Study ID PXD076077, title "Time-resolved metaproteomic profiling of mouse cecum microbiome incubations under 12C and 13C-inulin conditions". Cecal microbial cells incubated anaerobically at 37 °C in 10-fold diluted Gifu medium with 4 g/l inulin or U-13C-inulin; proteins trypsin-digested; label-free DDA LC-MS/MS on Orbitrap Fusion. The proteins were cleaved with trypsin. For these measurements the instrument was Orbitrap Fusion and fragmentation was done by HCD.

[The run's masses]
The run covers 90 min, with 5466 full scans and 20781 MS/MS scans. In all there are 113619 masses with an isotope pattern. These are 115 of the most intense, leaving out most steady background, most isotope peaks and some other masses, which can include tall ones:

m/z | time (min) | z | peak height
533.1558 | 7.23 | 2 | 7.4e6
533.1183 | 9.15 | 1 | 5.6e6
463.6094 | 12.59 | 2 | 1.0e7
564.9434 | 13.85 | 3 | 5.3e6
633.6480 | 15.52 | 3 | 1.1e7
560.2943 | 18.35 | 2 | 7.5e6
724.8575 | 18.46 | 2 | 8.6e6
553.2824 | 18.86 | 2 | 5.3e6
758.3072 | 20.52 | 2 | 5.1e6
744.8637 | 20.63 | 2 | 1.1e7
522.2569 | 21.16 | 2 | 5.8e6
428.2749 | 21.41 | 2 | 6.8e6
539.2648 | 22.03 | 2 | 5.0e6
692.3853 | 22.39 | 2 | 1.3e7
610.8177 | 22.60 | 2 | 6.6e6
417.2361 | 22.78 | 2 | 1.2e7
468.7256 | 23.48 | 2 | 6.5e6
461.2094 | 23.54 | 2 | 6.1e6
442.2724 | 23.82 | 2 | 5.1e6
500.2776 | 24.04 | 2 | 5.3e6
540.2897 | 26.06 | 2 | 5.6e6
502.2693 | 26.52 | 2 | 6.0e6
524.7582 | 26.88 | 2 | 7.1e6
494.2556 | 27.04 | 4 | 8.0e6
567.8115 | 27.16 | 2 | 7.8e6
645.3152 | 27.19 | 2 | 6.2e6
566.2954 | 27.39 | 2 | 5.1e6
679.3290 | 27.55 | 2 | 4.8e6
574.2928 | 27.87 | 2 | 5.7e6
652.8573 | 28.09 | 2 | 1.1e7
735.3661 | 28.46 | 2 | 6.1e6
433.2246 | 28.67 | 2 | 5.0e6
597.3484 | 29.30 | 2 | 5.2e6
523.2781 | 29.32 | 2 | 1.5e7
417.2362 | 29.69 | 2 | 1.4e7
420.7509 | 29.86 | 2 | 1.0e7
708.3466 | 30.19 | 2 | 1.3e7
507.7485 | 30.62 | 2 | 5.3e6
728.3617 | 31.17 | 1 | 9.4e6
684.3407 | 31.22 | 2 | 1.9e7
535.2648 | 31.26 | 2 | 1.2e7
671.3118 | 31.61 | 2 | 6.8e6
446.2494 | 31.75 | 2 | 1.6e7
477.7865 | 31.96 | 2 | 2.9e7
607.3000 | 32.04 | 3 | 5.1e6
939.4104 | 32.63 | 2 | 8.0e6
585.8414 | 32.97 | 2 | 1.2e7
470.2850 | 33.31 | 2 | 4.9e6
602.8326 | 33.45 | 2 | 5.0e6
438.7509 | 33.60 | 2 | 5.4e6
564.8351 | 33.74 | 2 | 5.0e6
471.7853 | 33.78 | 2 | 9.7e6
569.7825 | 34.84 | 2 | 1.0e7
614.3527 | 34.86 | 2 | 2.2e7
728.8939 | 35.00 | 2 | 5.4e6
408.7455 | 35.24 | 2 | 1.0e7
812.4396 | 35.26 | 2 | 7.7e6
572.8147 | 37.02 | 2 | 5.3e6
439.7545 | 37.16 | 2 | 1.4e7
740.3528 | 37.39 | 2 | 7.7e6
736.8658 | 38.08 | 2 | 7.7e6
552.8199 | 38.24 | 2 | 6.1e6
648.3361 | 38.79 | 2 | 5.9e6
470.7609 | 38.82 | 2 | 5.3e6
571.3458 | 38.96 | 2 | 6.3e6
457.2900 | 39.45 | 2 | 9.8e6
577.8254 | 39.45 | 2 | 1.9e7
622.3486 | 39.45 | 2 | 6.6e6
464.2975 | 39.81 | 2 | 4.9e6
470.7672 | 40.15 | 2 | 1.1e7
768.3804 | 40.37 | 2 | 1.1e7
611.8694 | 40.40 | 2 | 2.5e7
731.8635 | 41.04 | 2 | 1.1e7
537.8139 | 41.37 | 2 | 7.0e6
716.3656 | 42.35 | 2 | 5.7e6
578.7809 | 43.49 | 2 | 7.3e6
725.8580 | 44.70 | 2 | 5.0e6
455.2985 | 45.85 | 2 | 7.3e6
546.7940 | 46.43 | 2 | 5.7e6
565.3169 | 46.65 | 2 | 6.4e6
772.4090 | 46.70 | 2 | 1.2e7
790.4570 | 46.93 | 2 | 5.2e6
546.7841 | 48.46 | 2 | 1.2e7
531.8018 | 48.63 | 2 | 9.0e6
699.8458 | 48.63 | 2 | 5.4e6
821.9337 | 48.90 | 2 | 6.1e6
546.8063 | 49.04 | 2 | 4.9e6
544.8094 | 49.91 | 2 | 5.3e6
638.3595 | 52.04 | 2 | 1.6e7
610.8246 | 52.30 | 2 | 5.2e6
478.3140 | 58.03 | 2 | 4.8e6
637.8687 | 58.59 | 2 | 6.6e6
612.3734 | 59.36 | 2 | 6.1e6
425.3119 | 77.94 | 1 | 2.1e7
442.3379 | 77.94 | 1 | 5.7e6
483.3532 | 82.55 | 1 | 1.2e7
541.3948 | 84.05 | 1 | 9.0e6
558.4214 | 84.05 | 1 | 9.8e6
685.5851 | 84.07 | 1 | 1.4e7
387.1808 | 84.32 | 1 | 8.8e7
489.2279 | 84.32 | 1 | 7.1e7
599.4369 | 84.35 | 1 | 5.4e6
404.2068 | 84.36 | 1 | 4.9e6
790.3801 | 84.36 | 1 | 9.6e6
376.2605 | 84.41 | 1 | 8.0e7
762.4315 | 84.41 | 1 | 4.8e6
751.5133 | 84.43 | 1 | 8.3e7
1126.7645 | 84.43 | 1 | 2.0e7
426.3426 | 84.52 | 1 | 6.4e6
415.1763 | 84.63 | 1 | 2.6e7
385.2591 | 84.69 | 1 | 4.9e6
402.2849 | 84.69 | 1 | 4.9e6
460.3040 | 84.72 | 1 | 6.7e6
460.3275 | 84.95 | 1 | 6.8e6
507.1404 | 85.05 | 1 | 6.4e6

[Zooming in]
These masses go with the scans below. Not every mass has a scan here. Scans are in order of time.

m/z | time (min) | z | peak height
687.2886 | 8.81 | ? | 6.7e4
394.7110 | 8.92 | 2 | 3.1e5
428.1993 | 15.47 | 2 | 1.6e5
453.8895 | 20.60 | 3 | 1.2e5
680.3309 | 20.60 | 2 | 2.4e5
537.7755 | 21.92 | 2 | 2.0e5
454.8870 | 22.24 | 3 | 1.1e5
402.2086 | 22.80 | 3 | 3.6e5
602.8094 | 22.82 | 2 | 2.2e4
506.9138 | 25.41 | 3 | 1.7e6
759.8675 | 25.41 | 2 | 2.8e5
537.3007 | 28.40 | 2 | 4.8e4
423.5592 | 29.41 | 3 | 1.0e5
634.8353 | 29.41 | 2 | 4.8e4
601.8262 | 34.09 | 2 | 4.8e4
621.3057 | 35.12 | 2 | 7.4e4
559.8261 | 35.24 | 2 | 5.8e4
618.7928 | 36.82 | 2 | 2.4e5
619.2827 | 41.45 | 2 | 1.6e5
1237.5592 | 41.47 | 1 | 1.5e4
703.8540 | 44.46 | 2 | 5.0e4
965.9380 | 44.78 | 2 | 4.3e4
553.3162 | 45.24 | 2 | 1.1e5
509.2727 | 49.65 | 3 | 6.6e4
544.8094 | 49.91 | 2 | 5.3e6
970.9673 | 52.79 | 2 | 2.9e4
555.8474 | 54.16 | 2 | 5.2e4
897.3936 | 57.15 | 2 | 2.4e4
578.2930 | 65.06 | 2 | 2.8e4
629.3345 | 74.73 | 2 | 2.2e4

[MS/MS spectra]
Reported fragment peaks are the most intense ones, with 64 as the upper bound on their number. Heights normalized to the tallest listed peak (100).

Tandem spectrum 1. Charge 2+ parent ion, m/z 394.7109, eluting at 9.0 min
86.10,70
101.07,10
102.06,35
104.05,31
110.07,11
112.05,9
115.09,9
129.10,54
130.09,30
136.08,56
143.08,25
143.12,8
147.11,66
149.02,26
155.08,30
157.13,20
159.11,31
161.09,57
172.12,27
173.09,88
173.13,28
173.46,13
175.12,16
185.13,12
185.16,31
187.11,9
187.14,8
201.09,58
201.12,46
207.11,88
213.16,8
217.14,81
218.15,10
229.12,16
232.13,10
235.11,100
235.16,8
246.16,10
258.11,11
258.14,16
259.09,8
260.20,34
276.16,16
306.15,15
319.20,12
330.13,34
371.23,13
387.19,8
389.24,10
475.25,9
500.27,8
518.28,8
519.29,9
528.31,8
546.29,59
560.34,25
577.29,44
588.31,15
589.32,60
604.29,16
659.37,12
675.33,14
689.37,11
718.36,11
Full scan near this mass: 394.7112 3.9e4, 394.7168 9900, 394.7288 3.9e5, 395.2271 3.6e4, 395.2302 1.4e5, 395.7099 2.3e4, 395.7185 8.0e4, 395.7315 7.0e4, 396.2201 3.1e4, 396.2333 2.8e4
Suggested sequence: unassigned

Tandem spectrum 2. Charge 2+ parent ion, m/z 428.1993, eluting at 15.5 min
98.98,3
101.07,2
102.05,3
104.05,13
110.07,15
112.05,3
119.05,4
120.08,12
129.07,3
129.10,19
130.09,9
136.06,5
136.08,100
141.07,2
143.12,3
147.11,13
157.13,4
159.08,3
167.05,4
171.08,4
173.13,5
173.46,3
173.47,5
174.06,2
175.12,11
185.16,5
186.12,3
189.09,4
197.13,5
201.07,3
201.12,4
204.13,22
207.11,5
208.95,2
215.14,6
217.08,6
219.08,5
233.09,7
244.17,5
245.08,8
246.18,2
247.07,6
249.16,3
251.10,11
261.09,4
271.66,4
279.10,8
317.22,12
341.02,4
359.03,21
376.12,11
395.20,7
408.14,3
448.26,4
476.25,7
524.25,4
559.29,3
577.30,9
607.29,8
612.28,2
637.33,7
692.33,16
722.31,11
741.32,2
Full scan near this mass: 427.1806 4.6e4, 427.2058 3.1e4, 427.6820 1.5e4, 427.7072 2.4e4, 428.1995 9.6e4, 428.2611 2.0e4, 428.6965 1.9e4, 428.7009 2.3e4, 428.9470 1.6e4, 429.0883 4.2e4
Suggested sequence: YDEMIGK (strong, 90%)
Matched peaks: 147.11 y1; 204.13 y2; 317.22 y3; 448.26 y4; 577.30 y5; 692.33 y6; 279.10 b2; 408.14 b3; 129.10 y1-H2O; 130.09 y1-NH3; 186.12 y2-H2O; 559.29 y5-H2O; 261.09 b2-H2O; 251.10 a2; 217.08 DE-CO internal; 245.08 DE internal; 376.12 DEM internal; 102.05 imm E; 104.05 imm M; 136.08 imm Y

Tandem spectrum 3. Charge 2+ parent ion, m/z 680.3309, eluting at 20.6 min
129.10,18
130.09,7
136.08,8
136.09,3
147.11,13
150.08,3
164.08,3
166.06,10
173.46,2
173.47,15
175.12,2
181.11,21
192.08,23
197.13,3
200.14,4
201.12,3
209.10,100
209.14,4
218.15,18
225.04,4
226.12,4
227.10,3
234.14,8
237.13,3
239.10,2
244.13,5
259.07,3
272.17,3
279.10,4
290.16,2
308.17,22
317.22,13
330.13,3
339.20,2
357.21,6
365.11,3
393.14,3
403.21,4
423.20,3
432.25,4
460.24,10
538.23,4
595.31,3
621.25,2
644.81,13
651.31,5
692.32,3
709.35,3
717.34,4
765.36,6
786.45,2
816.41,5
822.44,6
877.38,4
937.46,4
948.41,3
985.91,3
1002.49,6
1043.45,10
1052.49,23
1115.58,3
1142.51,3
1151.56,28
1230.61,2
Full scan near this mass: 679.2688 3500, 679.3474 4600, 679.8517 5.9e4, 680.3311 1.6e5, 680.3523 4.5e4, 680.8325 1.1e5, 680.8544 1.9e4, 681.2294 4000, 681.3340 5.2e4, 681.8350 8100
Suggested sequence: AHAE(+14.02)DINYDVAK (strong, 90%)
Matched peaks: 147.11 y1; 218.15 y2; 317.22 y3; 432.25 y4; 595.31 y5; 709.35 y6; 822.44 y7; 937.46 y8; 1151.56 y10; 644.81 y11(2+); 209.10 b2; 423.20 b4; 538.23 b5; 651.31 b6; 765.36 b7; 1043.45 b9; 1142.51 b10; 129.10 y1-H2O; 130.09 y1-NH3; 200.14 y2-H2O; 201.12 y2-NH3; 692.32 y6-NH3; 403.21 y7-NH3(2+); 181.11 a2; 279.10 YD internal; 330.13 AE(+14.02)D internal; 393.14 NYD internal; 136.08 imm Y

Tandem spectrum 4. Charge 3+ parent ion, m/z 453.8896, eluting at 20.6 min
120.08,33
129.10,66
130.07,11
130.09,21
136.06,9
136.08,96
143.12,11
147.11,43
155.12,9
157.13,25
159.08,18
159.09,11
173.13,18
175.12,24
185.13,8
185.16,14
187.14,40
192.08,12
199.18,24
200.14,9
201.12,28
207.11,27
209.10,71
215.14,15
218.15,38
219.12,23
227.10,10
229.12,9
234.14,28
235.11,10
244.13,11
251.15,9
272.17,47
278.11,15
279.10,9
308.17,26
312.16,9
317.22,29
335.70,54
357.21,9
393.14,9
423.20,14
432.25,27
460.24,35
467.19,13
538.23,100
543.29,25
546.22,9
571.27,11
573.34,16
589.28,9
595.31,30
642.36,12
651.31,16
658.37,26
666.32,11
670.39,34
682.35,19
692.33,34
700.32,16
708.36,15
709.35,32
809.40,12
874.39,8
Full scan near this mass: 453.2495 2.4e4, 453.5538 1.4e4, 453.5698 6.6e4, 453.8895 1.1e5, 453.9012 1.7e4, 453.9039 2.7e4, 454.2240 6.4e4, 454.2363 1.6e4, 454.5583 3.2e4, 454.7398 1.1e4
Same neutral mass as scan 3, in a different charge state and at about the same time. Shared peaks include that scan's b5, b6, y1, y2, y3, y4, y5 and y6.
Suggested sequence: AHAE(+14.02)DINYDVAK (moderate, 75%); alternatively AHAED(+14.02)INYDVAK (very weak, 10%)
Localization is not certain.
Matched peaks for the first candidate: 147.11 y1; 218.15 y2; 317.22 y3; 432.25 y4; 595.31 y5; 709.35 y6; 209.10 b2; 423.20 b4; 538.23 b5; 651.31 b6; 129.10 y1-H2O; 130.09 y1-NH3; 200.14 y2-H2O; 201.12 y2-NH3; 692.33 y6-NH3; 393.14 NYD internal; 467.19 HAE(+14.02)D internal; 136.08 imm Y

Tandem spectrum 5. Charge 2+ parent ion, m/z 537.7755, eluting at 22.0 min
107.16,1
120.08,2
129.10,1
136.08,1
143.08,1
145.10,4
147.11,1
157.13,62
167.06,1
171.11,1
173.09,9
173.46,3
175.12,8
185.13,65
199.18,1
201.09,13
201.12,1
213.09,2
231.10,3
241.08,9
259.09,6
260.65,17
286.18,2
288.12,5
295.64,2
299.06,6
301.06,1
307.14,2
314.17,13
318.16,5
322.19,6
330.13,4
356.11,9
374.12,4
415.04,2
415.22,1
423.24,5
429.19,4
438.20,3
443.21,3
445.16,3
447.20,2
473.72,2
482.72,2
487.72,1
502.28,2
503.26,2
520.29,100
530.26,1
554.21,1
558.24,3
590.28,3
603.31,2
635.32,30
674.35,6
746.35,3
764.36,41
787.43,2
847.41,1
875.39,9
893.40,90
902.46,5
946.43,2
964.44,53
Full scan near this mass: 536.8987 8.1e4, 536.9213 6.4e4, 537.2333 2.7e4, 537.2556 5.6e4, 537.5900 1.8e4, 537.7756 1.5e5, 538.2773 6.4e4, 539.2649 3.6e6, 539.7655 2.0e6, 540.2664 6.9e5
Suggested sequence: TADIAEEVAR (strong, 90%)
Matched peaks: 175.12 y1; 603.31 y5; 674.35 y6; 787.43 y7; 902.46 y8; 173.09 b2; 288.12 b3; 145.10 a2

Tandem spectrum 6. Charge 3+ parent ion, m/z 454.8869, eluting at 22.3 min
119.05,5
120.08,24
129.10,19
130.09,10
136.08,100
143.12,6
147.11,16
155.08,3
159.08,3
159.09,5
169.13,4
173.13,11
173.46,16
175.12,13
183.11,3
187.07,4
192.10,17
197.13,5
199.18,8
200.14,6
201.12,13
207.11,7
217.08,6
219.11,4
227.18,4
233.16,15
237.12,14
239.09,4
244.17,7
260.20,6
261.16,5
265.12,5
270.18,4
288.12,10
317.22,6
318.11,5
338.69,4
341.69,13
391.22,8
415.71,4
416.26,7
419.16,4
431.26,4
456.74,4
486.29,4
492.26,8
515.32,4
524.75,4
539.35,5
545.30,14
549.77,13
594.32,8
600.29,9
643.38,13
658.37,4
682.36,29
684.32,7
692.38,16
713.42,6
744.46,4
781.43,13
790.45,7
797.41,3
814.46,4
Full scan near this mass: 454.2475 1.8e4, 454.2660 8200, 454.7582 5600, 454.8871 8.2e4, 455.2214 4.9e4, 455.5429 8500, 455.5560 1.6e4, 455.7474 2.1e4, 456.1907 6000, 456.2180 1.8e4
Suggested sequence: YTDAMVHEIQR (very strong, 99%)
Matched peaks: 175.12 y1; 416.26 y3; 545.30 y4; 682.36 y5; 341.69 y5(2+); 781.43 y6; 391.22 y6(2+); 456.74 y7(2+); 492.26 y8(2+); 549.77 y9(2+); 600.29 y10(2+); 265.12 b2; 237.12 a2; 159.08 DA-CO internal; 187.07 DA internal; 217.08 TD internal; 288.12 TDA internal; 318.11 DAM internal; 419.16 TDAM internal; 136.08 imm Y

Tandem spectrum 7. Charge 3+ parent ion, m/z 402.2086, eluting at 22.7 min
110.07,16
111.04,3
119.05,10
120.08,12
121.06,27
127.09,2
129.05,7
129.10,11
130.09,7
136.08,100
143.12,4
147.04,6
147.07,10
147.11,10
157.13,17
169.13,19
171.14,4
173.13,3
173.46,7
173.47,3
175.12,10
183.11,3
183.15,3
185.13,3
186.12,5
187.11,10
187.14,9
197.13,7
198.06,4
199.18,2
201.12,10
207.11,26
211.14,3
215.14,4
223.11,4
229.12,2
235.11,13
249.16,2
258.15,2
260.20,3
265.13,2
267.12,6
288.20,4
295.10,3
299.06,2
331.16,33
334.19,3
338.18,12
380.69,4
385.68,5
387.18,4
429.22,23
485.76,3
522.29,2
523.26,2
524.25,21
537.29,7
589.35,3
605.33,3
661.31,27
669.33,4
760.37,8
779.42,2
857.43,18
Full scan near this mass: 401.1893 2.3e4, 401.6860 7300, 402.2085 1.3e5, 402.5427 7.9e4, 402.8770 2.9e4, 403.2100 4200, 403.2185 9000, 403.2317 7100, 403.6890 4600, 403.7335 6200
Suggested sequence: YAIPVHGEYR (very strong, 99%)
Matched peaks: 175.12 y1; 338.18 y2; 524.25 y4; 661.31 y5; 331.16 y5(2+); 760.37 y6; 380.69 y6(2+); 857.43 y7; 429.22 y7(2+); 485.76 y8(2+); 235.11 b2; 207.11 a2; 157.13 AI-CO internal; 169.13 PV-CO internal; 183.15 IP-CO internal; 185.13 AI internal; 197.13 PV internal; 211.14 IP internal; 334.19 PVH internal; 110.07 imm H; 136.08 imm Y

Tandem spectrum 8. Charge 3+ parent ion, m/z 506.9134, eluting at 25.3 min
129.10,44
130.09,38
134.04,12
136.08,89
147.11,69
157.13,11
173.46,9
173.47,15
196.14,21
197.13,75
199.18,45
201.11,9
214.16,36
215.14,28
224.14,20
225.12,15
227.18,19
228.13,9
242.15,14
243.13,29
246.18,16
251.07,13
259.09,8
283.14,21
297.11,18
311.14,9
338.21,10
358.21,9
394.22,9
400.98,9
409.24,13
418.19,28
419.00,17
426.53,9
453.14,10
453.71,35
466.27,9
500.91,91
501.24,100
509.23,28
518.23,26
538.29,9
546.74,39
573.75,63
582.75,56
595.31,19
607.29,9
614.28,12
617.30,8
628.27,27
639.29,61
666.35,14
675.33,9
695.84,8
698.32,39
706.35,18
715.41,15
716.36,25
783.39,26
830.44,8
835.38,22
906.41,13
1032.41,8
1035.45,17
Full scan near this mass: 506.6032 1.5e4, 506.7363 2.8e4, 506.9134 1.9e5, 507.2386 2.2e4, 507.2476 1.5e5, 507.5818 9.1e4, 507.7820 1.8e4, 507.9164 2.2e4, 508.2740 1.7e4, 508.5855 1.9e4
Suggested sequence: QLLEEAHC(+57.02)EYVK (very strong, 99%)
Matched peaks: 147.11 y1; 246.18 y2; 409.24 y3; 538.29 y4; 698.32 y5; 835.38 y6; 418.19 y6(2+); 906.41 y7; 453.71 y7(2+); 1035.45 y8; 518.23 y8(2+); 582.75 y9(2+); 639.29 y10(2+); 426.53 y10(3+); 695.84 y11(2+); 242.15 b2; 129.10 y1-H2O; 130.09 y1-NH3; 509.23 y8-H2O(2+); 573.75 y9-H2O(2+); 224.14 b2-H2O; 225.12 b2-NH3; 338.21 b3-NH3; 466.27 b4-H2O; 595.31 b5-H2O; 666.35 b6-H2O; 546.74 b9-H2O(2+); 628.27 b10-H2O(2+); 214.16 a2; 500.91 precursor-H2O(3+); 199.18 LL-CO internal; 215.14 LE-CO internal; 227.18 LL internal; 243.13 LE internal; 259.09 EE internal; 453.14 C(+57.02)EY internal; 136.08 imm Y; 501.24 precursor-H2O(3+) isotope

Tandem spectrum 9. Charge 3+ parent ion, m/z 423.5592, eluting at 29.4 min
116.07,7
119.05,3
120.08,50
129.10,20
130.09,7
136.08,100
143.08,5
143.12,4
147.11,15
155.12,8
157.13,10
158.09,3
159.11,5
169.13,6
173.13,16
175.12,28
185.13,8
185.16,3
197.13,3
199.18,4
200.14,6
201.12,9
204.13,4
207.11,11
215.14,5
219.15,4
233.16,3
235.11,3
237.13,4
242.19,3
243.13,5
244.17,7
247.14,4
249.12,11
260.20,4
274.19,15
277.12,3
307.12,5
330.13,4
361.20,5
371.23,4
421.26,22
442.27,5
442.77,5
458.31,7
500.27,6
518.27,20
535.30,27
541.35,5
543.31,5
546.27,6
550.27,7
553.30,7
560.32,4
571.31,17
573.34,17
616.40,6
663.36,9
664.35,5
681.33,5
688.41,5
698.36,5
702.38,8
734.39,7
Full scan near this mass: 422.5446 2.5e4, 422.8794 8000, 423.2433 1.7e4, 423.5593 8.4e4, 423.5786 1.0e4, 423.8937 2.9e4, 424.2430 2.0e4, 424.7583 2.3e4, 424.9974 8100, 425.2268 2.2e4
Suggested sequence: KLEEAYNFVR (very strong, 99%)
Matched peaks: 175.12 y1; 274.19 y2; 421.26 y3; 535.30 y4; 698.36 y5; 242.19 b2; 371.23 b3; 500.27 b4; 571.31 b5; 158.09 y1-NH3; 518.27 y4-NH3; 681.33 y5-NH3; 553.30 b5-H2O; 543.31 a5; 207.11 AY-CO internal; 215.14 LE-CO internal; 219.15 FV-CO internal; 235.11 AY internal; 243.13 LE internal; 247.14 FV internal; 330.13 EEA internal; 120.08 imm F; 136.08 imm Y

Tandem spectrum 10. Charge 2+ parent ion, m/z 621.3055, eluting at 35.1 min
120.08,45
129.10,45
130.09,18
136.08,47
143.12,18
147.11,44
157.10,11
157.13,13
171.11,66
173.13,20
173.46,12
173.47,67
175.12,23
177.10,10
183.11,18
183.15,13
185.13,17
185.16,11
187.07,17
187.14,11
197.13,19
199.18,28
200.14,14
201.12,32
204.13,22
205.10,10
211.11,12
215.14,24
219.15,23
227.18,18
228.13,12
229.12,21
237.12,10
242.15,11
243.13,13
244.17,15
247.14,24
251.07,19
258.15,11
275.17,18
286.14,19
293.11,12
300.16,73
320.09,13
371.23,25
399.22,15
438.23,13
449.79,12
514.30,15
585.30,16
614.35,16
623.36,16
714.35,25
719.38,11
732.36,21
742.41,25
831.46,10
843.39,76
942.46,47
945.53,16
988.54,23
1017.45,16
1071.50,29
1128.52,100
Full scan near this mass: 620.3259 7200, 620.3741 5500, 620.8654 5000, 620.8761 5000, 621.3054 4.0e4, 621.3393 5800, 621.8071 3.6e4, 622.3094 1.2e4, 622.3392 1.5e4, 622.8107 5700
Suggested sequence: IGEVEEFYQK (very strong, 99%)
Matched peaks: 147.11 y1; 275.17 y2; 438.23 y3; 585.30 y4; 714.35 y5; 843.39 y6; 942.46 y7; 1071.50 y8; 1128.52 y9; 171.11 b2; 300.16 b3; 399.22 b4; 129.10 y1-H2O; 130.09 y1-NH3; 258.15 y2-NH3; 143.12 a2; 371.23 a4; 187.07 GE internal; 201.12 EV-CO internal; 211.11 EV-H2O internal; 229.12 EV internal; 286.14 GEV internal; 120.08 imm F; 136.08 imm Y

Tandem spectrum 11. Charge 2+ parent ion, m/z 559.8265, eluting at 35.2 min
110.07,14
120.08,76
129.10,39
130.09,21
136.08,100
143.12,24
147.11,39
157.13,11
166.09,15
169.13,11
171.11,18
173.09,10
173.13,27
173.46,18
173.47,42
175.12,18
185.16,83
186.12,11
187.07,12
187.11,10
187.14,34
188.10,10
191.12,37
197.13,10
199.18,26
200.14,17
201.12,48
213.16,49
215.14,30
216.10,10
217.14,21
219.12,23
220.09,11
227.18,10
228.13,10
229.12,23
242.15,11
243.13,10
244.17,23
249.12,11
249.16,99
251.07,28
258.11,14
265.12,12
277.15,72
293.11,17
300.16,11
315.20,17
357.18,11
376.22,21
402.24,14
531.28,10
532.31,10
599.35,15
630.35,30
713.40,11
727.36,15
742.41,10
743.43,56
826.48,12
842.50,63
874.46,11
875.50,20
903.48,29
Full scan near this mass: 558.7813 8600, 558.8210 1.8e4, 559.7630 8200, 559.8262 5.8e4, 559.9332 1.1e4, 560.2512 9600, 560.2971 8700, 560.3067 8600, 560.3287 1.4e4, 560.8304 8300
Suggested sequence: YLVIVESPAK (very strong, 99%)
Matched peaks: 147.11 y1; 315.20 y3; 402.24 y4; 531.28 y5; 630.35 y6; 743.43 y7; 842.50 y8; 277.15 b2; 376.22 b3; 129.10 y1-H2O; 130.09 y1-NH3; 200.14 y2-H2O; 201.12 y2-NH3; 249.16 a2; 136.08 imm Y

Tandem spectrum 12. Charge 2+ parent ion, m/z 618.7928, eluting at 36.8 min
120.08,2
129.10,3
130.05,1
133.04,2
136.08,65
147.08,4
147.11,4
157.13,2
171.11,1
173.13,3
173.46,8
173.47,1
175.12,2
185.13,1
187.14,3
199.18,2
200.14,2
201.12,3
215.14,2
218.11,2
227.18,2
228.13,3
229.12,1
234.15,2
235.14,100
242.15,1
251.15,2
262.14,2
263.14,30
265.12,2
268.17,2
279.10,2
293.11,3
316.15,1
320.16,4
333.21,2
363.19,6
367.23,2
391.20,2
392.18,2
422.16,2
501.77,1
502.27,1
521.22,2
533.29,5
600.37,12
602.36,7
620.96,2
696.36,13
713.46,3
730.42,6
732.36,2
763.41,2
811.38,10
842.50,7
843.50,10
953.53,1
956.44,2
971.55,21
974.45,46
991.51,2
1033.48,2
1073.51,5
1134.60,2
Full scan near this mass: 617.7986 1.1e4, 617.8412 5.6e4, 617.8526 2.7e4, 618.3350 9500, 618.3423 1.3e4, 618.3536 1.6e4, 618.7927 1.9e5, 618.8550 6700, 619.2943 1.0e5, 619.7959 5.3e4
Suggested sequence: YVYDYGLTDK (very strong, 99%)
Matched peaks: 147.11 y1; 262.14 y2; 363.19 y3; 533.29 y5; 696.36 y6; 811.38 y7; 974.45 y8; 1073.51 y9; 263.14 b2; 129.10 y1-H2O; 956.44 y8-H2O; 235.14 a2; 171.11 GL internal; 187.14 LT-CO internal; 215.14 LT internal; 279.10 YD internal; 136.08 imm Y

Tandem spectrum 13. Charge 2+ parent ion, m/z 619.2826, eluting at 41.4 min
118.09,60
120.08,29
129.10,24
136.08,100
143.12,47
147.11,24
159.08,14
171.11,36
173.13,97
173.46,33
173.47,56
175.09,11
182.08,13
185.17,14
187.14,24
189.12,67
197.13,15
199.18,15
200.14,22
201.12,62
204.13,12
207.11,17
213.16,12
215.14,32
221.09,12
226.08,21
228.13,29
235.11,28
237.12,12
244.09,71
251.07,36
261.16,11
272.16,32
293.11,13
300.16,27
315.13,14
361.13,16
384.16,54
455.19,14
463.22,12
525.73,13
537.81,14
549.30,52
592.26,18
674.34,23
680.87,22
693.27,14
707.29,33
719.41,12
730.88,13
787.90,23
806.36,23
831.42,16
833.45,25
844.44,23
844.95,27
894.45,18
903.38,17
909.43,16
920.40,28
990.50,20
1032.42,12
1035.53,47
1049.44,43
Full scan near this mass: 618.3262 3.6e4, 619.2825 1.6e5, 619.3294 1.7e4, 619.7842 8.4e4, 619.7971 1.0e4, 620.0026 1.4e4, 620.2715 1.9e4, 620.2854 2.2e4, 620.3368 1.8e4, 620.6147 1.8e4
Suggested sequence: IGEYEDVNEAV (very strong, 99%)
Matched peaks: 118.09 y1; 189.12 y2; 171.11 b2; 300.16 b3; 463.22 b4; 592.26 b5; 707.29 b6; 806.36 b7; 920.40 b8; 1049.44 b9; 903.38 b8-NH3; 1032.42 b9-NH3; 143.12 a2; 272.16 a3; 315.13 NEA internal; 136.08 imm Y

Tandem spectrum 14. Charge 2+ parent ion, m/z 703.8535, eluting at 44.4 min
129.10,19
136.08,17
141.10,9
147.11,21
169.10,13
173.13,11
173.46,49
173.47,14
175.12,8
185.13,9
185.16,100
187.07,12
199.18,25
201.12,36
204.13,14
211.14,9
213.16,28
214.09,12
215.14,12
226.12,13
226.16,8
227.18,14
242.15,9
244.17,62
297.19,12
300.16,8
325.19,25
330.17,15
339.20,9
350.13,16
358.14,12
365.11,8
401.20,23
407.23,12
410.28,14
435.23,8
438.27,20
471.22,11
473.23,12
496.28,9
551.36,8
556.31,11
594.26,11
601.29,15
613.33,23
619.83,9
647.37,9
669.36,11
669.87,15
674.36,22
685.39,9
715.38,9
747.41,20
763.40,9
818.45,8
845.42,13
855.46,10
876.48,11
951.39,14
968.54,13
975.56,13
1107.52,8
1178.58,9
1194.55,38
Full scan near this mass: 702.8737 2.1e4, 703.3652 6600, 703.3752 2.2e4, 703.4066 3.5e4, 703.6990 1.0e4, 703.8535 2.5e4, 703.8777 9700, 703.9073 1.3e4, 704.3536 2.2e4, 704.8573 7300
Suggested sequence: VISDFMIQGGDPK (strong, 95%)
Matched peaks: 147.11 y1; 244.17 y2; 473.23 y5; 601.29 y6; 845.42 y8; 1107.52 y10; 1194.55 y11; 213.16 b2; 129.10 y1-H2O; 226.16 y2-H2O; 185.16 a2; 350.13 SDF internal; 358.14 QGGD internal
Likely interfering peptide: IPAGVLLEGPPGTGK (2+), giving 204.13 y2; 211.14 b2; 339.20 b4; 438.27 b5; 551.36 b6; 556.31 y6; 613.33 y7; 855.46 y9; 968.54 y10

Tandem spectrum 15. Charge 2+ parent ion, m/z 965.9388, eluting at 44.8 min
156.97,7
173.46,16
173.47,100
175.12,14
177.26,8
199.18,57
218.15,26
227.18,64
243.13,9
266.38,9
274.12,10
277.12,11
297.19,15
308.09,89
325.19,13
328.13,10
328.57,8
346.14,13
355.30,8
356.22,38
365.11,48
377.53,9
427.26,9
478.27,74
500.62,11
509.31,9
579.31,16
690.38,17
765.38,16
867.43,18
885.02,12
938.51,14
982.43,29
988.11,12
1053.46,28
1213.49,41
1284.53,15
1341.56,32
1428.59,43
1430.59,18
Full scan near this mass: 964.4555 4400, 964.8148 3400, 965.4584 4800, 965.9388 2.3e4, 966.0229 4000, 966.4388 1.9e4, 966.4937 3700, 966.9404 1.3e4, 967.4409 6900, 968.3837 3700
Suggested sequence: LLEFSGAC(+57.02)AGC(+57.02)GETPYAK (very strong, 99%)
Matched peaks: 218.15 y2; 478.27 y4; 579.31 y5; 765.38 y7; 982.43 y9; 1053.46 y10; 1213.49 y11; 1284.53 y12; 1341.56 y13; 1428.59 y14; 227.18 b2; 356.22 b3; 199.18 a2; 243.13 LE internal; 277.12 EF internal

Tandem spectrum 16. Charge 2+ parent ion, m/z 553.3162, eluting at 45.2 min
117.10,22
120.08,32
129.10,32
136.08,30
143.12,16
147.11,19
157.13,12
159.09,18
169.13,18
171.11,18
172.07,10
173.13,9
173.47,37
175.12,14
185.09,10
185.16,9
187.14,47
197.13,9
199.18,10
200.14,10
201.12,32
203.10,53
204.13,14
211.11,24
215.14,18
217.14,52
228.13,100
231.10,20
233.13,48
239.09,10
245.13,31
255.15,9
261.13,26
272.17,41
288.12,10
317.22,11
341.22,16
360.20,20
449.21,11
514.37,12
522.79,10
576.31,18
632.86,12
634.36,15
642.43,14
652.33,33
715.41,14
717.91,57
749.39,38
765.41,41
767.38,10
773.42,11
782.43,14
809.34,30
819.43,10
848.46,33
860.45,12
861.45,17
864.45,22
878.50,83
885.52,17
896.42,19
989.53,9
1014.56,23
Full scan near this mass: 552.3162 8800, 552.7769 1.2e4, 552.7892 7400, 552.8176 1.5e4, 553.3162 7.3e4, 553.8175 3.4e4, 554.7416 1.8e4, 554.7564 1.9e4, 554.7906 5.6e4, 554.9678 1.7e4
Suggested sequence: VQIIGDYLGK (very strong, 99%)
Matched peaks: 147.11 y1; 204.13 y2; 317.22 y3; 652.33 y6; 765.41 y7; 878.50 y8; 228.13 b2; 341.22 b3; 129.10 y1-H2O; 989.53 y9-NH3; 211.11 b2-NH3; 200.14 a2; 449.21 IGDY internal; 136.08 imm Y

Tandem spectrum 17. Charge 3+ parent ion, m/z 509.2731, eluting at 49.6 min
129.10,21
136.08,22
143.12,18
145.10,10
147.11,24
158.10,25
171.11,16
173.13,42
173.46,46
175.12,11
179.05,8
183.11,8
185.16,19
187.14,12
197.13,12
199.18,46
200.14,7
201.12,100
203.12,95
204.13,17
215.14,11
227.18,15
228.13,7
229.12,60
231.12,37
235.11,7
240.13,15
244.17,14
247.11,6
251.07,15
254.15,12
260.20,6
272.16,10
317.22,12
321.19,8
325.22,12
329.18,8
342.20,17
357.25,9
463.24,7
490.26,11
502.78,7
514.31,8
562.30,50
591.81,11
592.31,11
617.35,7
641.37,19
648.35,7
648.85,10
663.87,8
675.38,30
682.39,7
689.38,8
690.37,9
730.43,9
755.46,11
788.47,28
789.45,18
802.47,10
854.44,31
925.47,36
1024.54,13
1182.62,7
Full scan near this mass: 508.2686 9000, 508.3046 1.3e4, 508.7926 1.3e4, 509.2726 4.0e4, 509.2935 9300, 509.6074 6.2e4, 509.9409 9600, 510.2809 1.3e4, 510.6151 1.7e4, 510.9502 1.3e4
Suggested sequence: VIMGTVAGDLHDIGK (moderate, 80%); alternatively VMIGTVAGDLHDIGK (very weak, 15%)
These differ by one swap of neighbours.
Matched peaks for the first candidate: 147.11 y1; 204.13 y2; 317.22 y3; 682.39 y6; 854.44 y8; 925.47 y9; 463.24 y9(2+); 1024.54 y10; 1182.62 y12; 591.81 y12(2+); 129.10 y1-H2O; 185.16 a2; 592.31 y12(2+) isotope

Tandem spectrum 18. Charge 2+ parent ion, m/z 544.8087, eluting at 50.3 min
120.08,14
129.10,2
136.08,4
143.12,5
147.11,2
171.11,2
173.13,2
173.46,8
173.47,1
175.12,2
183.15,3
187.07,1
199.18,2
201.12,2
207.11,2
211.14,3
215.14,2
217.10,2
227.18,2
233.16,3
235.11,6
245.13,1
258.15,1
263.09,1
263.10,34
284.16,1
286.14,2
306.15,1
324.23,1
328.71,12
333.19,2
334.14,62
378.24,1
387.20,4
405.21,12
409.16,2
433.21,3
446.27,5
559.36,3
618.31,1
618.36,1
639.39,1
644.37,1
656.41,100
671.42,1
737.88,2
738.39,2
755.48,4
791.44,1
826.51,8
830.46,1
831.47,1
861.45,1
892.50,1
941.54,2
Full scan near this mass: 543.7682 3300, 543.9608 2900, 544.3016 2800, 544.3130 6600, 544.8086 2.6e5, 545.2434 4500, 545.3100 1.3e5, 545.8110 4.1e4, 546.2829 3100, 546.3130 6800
Suggested sequence: FDAVPILSGR(+14.02) (weak, 55%); alternatively anything else (weak, 45%)
Matched peaks: 333.19 y3; 446.27 y4; 559.36 y5; 656.41 y6; 328.71 y6(2+); 755.48 y7; 378.24 y7(2+); 826.51 y8; 941.54 y9; 263.10 b2; 334.14 b3; 433.21 b4; 639.39 y6-NH3; 235.11 a2; 306.15 a3; 405.21 a4; 143.12 AV-CO internal; 171.11 AV internal; 173.13 LS-CO internal; 183.15 PI-CO internal; 187.07 DA internal; 199.18 IL-CO internal; 201.12 LS internal; 211.14 PI internal; 227.18 IL internal; 258.15 LSG internal; 286.14 DAV internal; 324.23 PIL internal; 120.08 imm F

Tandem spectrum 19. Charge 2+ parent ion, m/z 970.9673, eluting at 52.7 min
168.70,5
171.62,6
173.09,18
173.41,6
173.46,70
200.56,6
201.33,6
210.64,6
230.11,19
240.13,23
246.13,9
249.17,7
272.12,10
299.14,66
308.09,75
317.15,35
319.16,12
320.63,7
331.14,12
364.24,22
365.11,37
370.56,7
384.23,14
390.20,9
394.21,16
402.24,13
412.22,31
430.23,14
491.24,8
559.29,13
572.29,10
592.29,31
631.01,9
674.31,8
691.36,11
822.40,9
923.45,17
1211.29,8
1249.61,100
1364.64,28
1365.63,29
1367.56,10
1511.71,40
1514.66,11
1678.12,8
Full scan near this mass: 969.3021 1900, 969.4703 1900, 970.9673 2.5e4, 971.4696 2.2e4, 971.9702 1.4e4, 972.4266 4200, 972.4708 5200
Suggested sequence: TAGSIFDPTQTMVTTAGDK (very strong, 99%)
Matched peaks: 319.16 y3; 390.20 y4; 491.24 y5; 592.29 y6; 691.36 y7; 822.40 y8; 923.45 y9; 1249.61 y12; 1364.64 y13; 1511.71 y14; 173.09 b2; 230.11 b3; 317.15 b4; 430.23 b5; 299.14 b4-H2O; 412.22 b5-H2O; 559.29 b6-H2O; 674.31 b7-H2O; 402.24 a5; 1365.63 y13 isotope

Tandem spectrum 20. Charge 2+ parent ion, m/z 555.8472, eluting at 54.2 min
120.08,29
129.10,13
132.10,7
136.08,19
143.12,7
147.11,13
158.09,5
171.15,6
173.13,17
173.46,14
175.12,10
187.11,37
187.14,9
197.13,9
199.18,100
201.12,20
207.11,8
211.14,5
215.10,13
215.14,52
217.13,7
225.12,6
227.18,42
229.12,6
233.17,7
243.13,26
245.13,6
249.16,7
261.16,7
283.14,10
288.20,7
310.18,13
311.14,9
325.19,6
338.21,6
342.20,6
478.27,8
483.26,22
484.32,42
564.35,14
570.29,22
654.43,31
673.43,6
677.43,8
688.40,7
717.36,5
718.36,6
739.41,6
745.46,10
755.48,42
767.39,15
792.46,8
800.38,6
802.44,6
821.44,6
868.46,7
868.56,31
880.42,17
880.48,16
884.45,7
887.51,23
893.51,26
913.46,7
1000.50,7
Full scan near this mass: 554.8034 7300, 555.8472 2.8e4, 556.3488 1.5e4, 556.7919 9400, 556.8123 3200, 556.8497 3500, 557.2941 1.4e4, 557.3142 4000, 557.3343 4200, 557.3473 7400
Suggested sequence: EILTGIPVIR (very strong, 99%)
Matched peaks: 175.12 y1; 288.20 y2; 484.32 y4; 654.43 y6; 755.48 y7; 868.56 y8; 243.13 b2; 158.09 y1-NH3; 225.12 b2-H2O; 338.21 b3-H2O; 215.14 a2

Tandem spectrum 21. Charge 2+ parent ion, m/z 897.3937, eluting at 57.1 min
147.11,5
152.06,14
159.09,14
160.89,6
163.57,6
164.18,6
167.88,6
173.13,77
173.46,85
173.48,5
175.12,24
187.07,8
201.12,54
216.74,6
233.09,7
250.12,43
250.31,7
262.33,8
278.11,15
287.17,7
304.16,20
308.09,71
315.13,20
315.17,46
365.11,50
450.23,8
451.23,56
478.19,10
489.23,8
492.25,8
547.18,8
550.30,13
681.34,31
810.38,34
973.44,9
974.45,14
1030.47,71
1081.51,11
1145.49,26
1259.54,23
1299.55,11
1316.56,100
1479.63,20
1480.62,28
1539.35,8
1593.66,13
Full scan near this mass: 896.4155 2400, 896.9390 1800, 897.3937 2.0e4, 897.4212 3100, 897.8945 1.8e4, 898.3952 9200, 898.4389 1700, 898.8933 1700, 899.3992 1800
Suggested sequence: no confident match

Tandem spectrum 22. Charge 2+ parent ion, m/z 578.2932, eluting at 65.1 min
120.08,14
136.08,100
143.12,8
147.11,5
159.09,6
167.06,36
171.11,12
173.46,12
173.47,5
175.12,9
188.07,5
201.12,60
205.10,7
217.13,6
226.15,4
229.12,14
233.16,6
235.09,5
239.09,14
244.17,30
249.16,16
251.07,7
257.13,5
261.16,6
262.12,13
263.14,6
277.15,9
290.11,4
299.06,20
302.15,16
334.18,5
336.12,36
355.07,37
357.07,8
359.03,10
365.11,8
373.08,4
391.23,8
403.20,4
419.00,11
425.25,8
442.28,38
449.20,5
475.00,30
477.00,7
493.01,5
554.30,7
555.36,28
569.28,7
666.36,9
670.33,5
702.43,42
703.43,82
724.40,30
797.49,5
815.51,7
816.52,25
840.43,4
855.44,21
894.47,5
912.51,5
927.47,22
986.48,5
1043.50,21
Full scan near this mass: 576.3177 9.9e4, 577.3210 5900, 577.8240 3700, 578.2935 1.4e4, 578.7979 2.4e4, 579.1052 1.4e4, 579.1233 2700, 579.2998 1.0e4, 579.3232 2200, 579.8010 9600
Suggested sequence: DISGLTHGIGW (strong, 85%); alternatively anything else (very weak, 15%)
Matched peaks: 205.10 y1; 262.12 y2; 569.28 y5; 670.33 y6; 840.43 y8; 927.47 y9; 229.12 b2; 894.47 b9; 201.12 a2; 159.09 imm W

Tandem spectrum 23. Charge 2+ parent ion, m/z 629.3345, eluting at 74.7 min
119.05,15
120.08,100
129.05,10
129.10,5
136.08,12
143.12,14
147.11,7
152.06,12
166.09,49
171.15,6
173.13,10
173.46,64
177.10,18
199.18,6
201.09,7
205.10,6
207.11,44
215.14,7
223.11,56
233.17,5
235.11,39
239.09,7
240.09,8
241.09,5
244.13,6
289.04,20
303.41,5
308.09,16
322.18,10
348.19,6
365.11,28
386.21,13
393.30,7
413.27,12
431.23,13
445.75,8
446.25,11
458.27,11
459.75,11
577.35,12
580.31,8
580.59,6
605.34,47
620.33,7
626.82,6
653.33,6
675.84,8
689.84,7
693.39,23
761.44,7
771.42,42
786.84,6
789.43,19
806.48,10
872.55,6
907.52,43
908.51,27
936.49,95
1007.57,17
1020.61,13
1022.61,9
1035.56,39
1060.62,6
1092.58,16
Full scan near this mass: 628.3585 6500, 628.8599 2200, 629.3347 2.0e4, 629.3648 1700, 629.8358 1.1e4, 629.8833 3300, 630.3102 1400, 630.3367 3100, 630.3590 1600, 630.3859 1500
Suggested sequence: RSTIFPSFVGF (very strong, 99%)
Matched peaks: 166.09 y1; 223.11 y2; 322.18 y3; 653.33 y6; 458.27 b4; 605.34 b5; 789.43 b7; 936.49 b8; 1035.56 b9; 1092.58 b10; 205.10 y2-H2O; 771.42 b7-H2O; 386.21 b7-H2O(2+); 459.75 b8-H2O(2+); 577.35 a5; 1007.57 a9; 620.33 precursor-H2O(2+); 207.11 SF-CO internal; 215.14 TI internal; 235.11 SF internal; 431.23 PSFV internal; 120.08 imm F

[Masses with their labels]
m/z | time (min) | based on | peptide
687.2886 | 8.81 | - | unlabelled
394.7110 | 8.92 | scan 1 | unlabelled
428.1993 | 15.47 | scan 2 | YDEMIGK
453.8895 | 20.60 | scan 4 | AHAE(+14.02)DINYDVAK (site uncertain)
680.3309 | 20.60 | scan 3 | AHAE(+14.02)DINYDVAK
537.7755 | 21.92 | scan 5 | TADIAEEVAR
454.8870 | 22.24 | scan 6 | YTDAMVHEIQR
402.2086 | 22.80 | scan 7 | YAIPVHGEYR
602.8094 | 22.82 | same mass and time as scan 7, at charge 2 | YAIPVHGEYR
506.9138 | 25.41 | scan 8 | QLLEEAHC(+57.02)EYVK
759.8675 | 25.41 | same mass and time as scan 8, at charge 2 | QLLEEAHC(+57.02)EYVK
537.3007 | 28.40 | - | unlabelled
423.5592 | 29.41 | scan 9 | KLEEAYNFVR
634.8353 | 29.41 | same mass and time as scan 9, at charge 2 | KLEEAYNFVR
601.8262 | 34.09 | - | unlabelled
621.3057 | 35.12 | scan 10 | IGEVEEFYQK
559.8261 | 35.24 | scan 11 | YLVIVESPAK
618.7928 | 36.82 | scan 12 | YVYDYGLTDK
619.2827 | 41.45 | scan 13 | IGEYEDVNEAV
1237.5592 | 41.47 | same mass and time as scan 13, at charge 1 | IGEYEDVNEAV
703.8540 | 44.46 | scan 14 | VISDFMIQGGDPK
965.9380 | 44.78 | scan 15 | LLEFSGAC(+57.02)AGC(+57.02)GETPYAK
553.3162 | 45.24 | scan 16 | VQIIGDYLGK
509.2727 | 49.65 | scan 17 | VIMGTVAGDLHDIGK (uncertain)
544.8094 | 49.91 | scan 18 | FDAVPILSGR(+14.02) (uncertain)
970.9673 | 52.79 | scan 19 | TAGSIFDPTQTMVTTAGDK
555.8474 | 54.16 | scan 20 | EILTGIPVIR
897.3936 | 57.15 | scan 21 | unlabelled
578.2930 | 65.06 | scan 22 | DISGLTHGIGW
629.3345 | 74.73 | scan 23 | RSTIFPSFVGF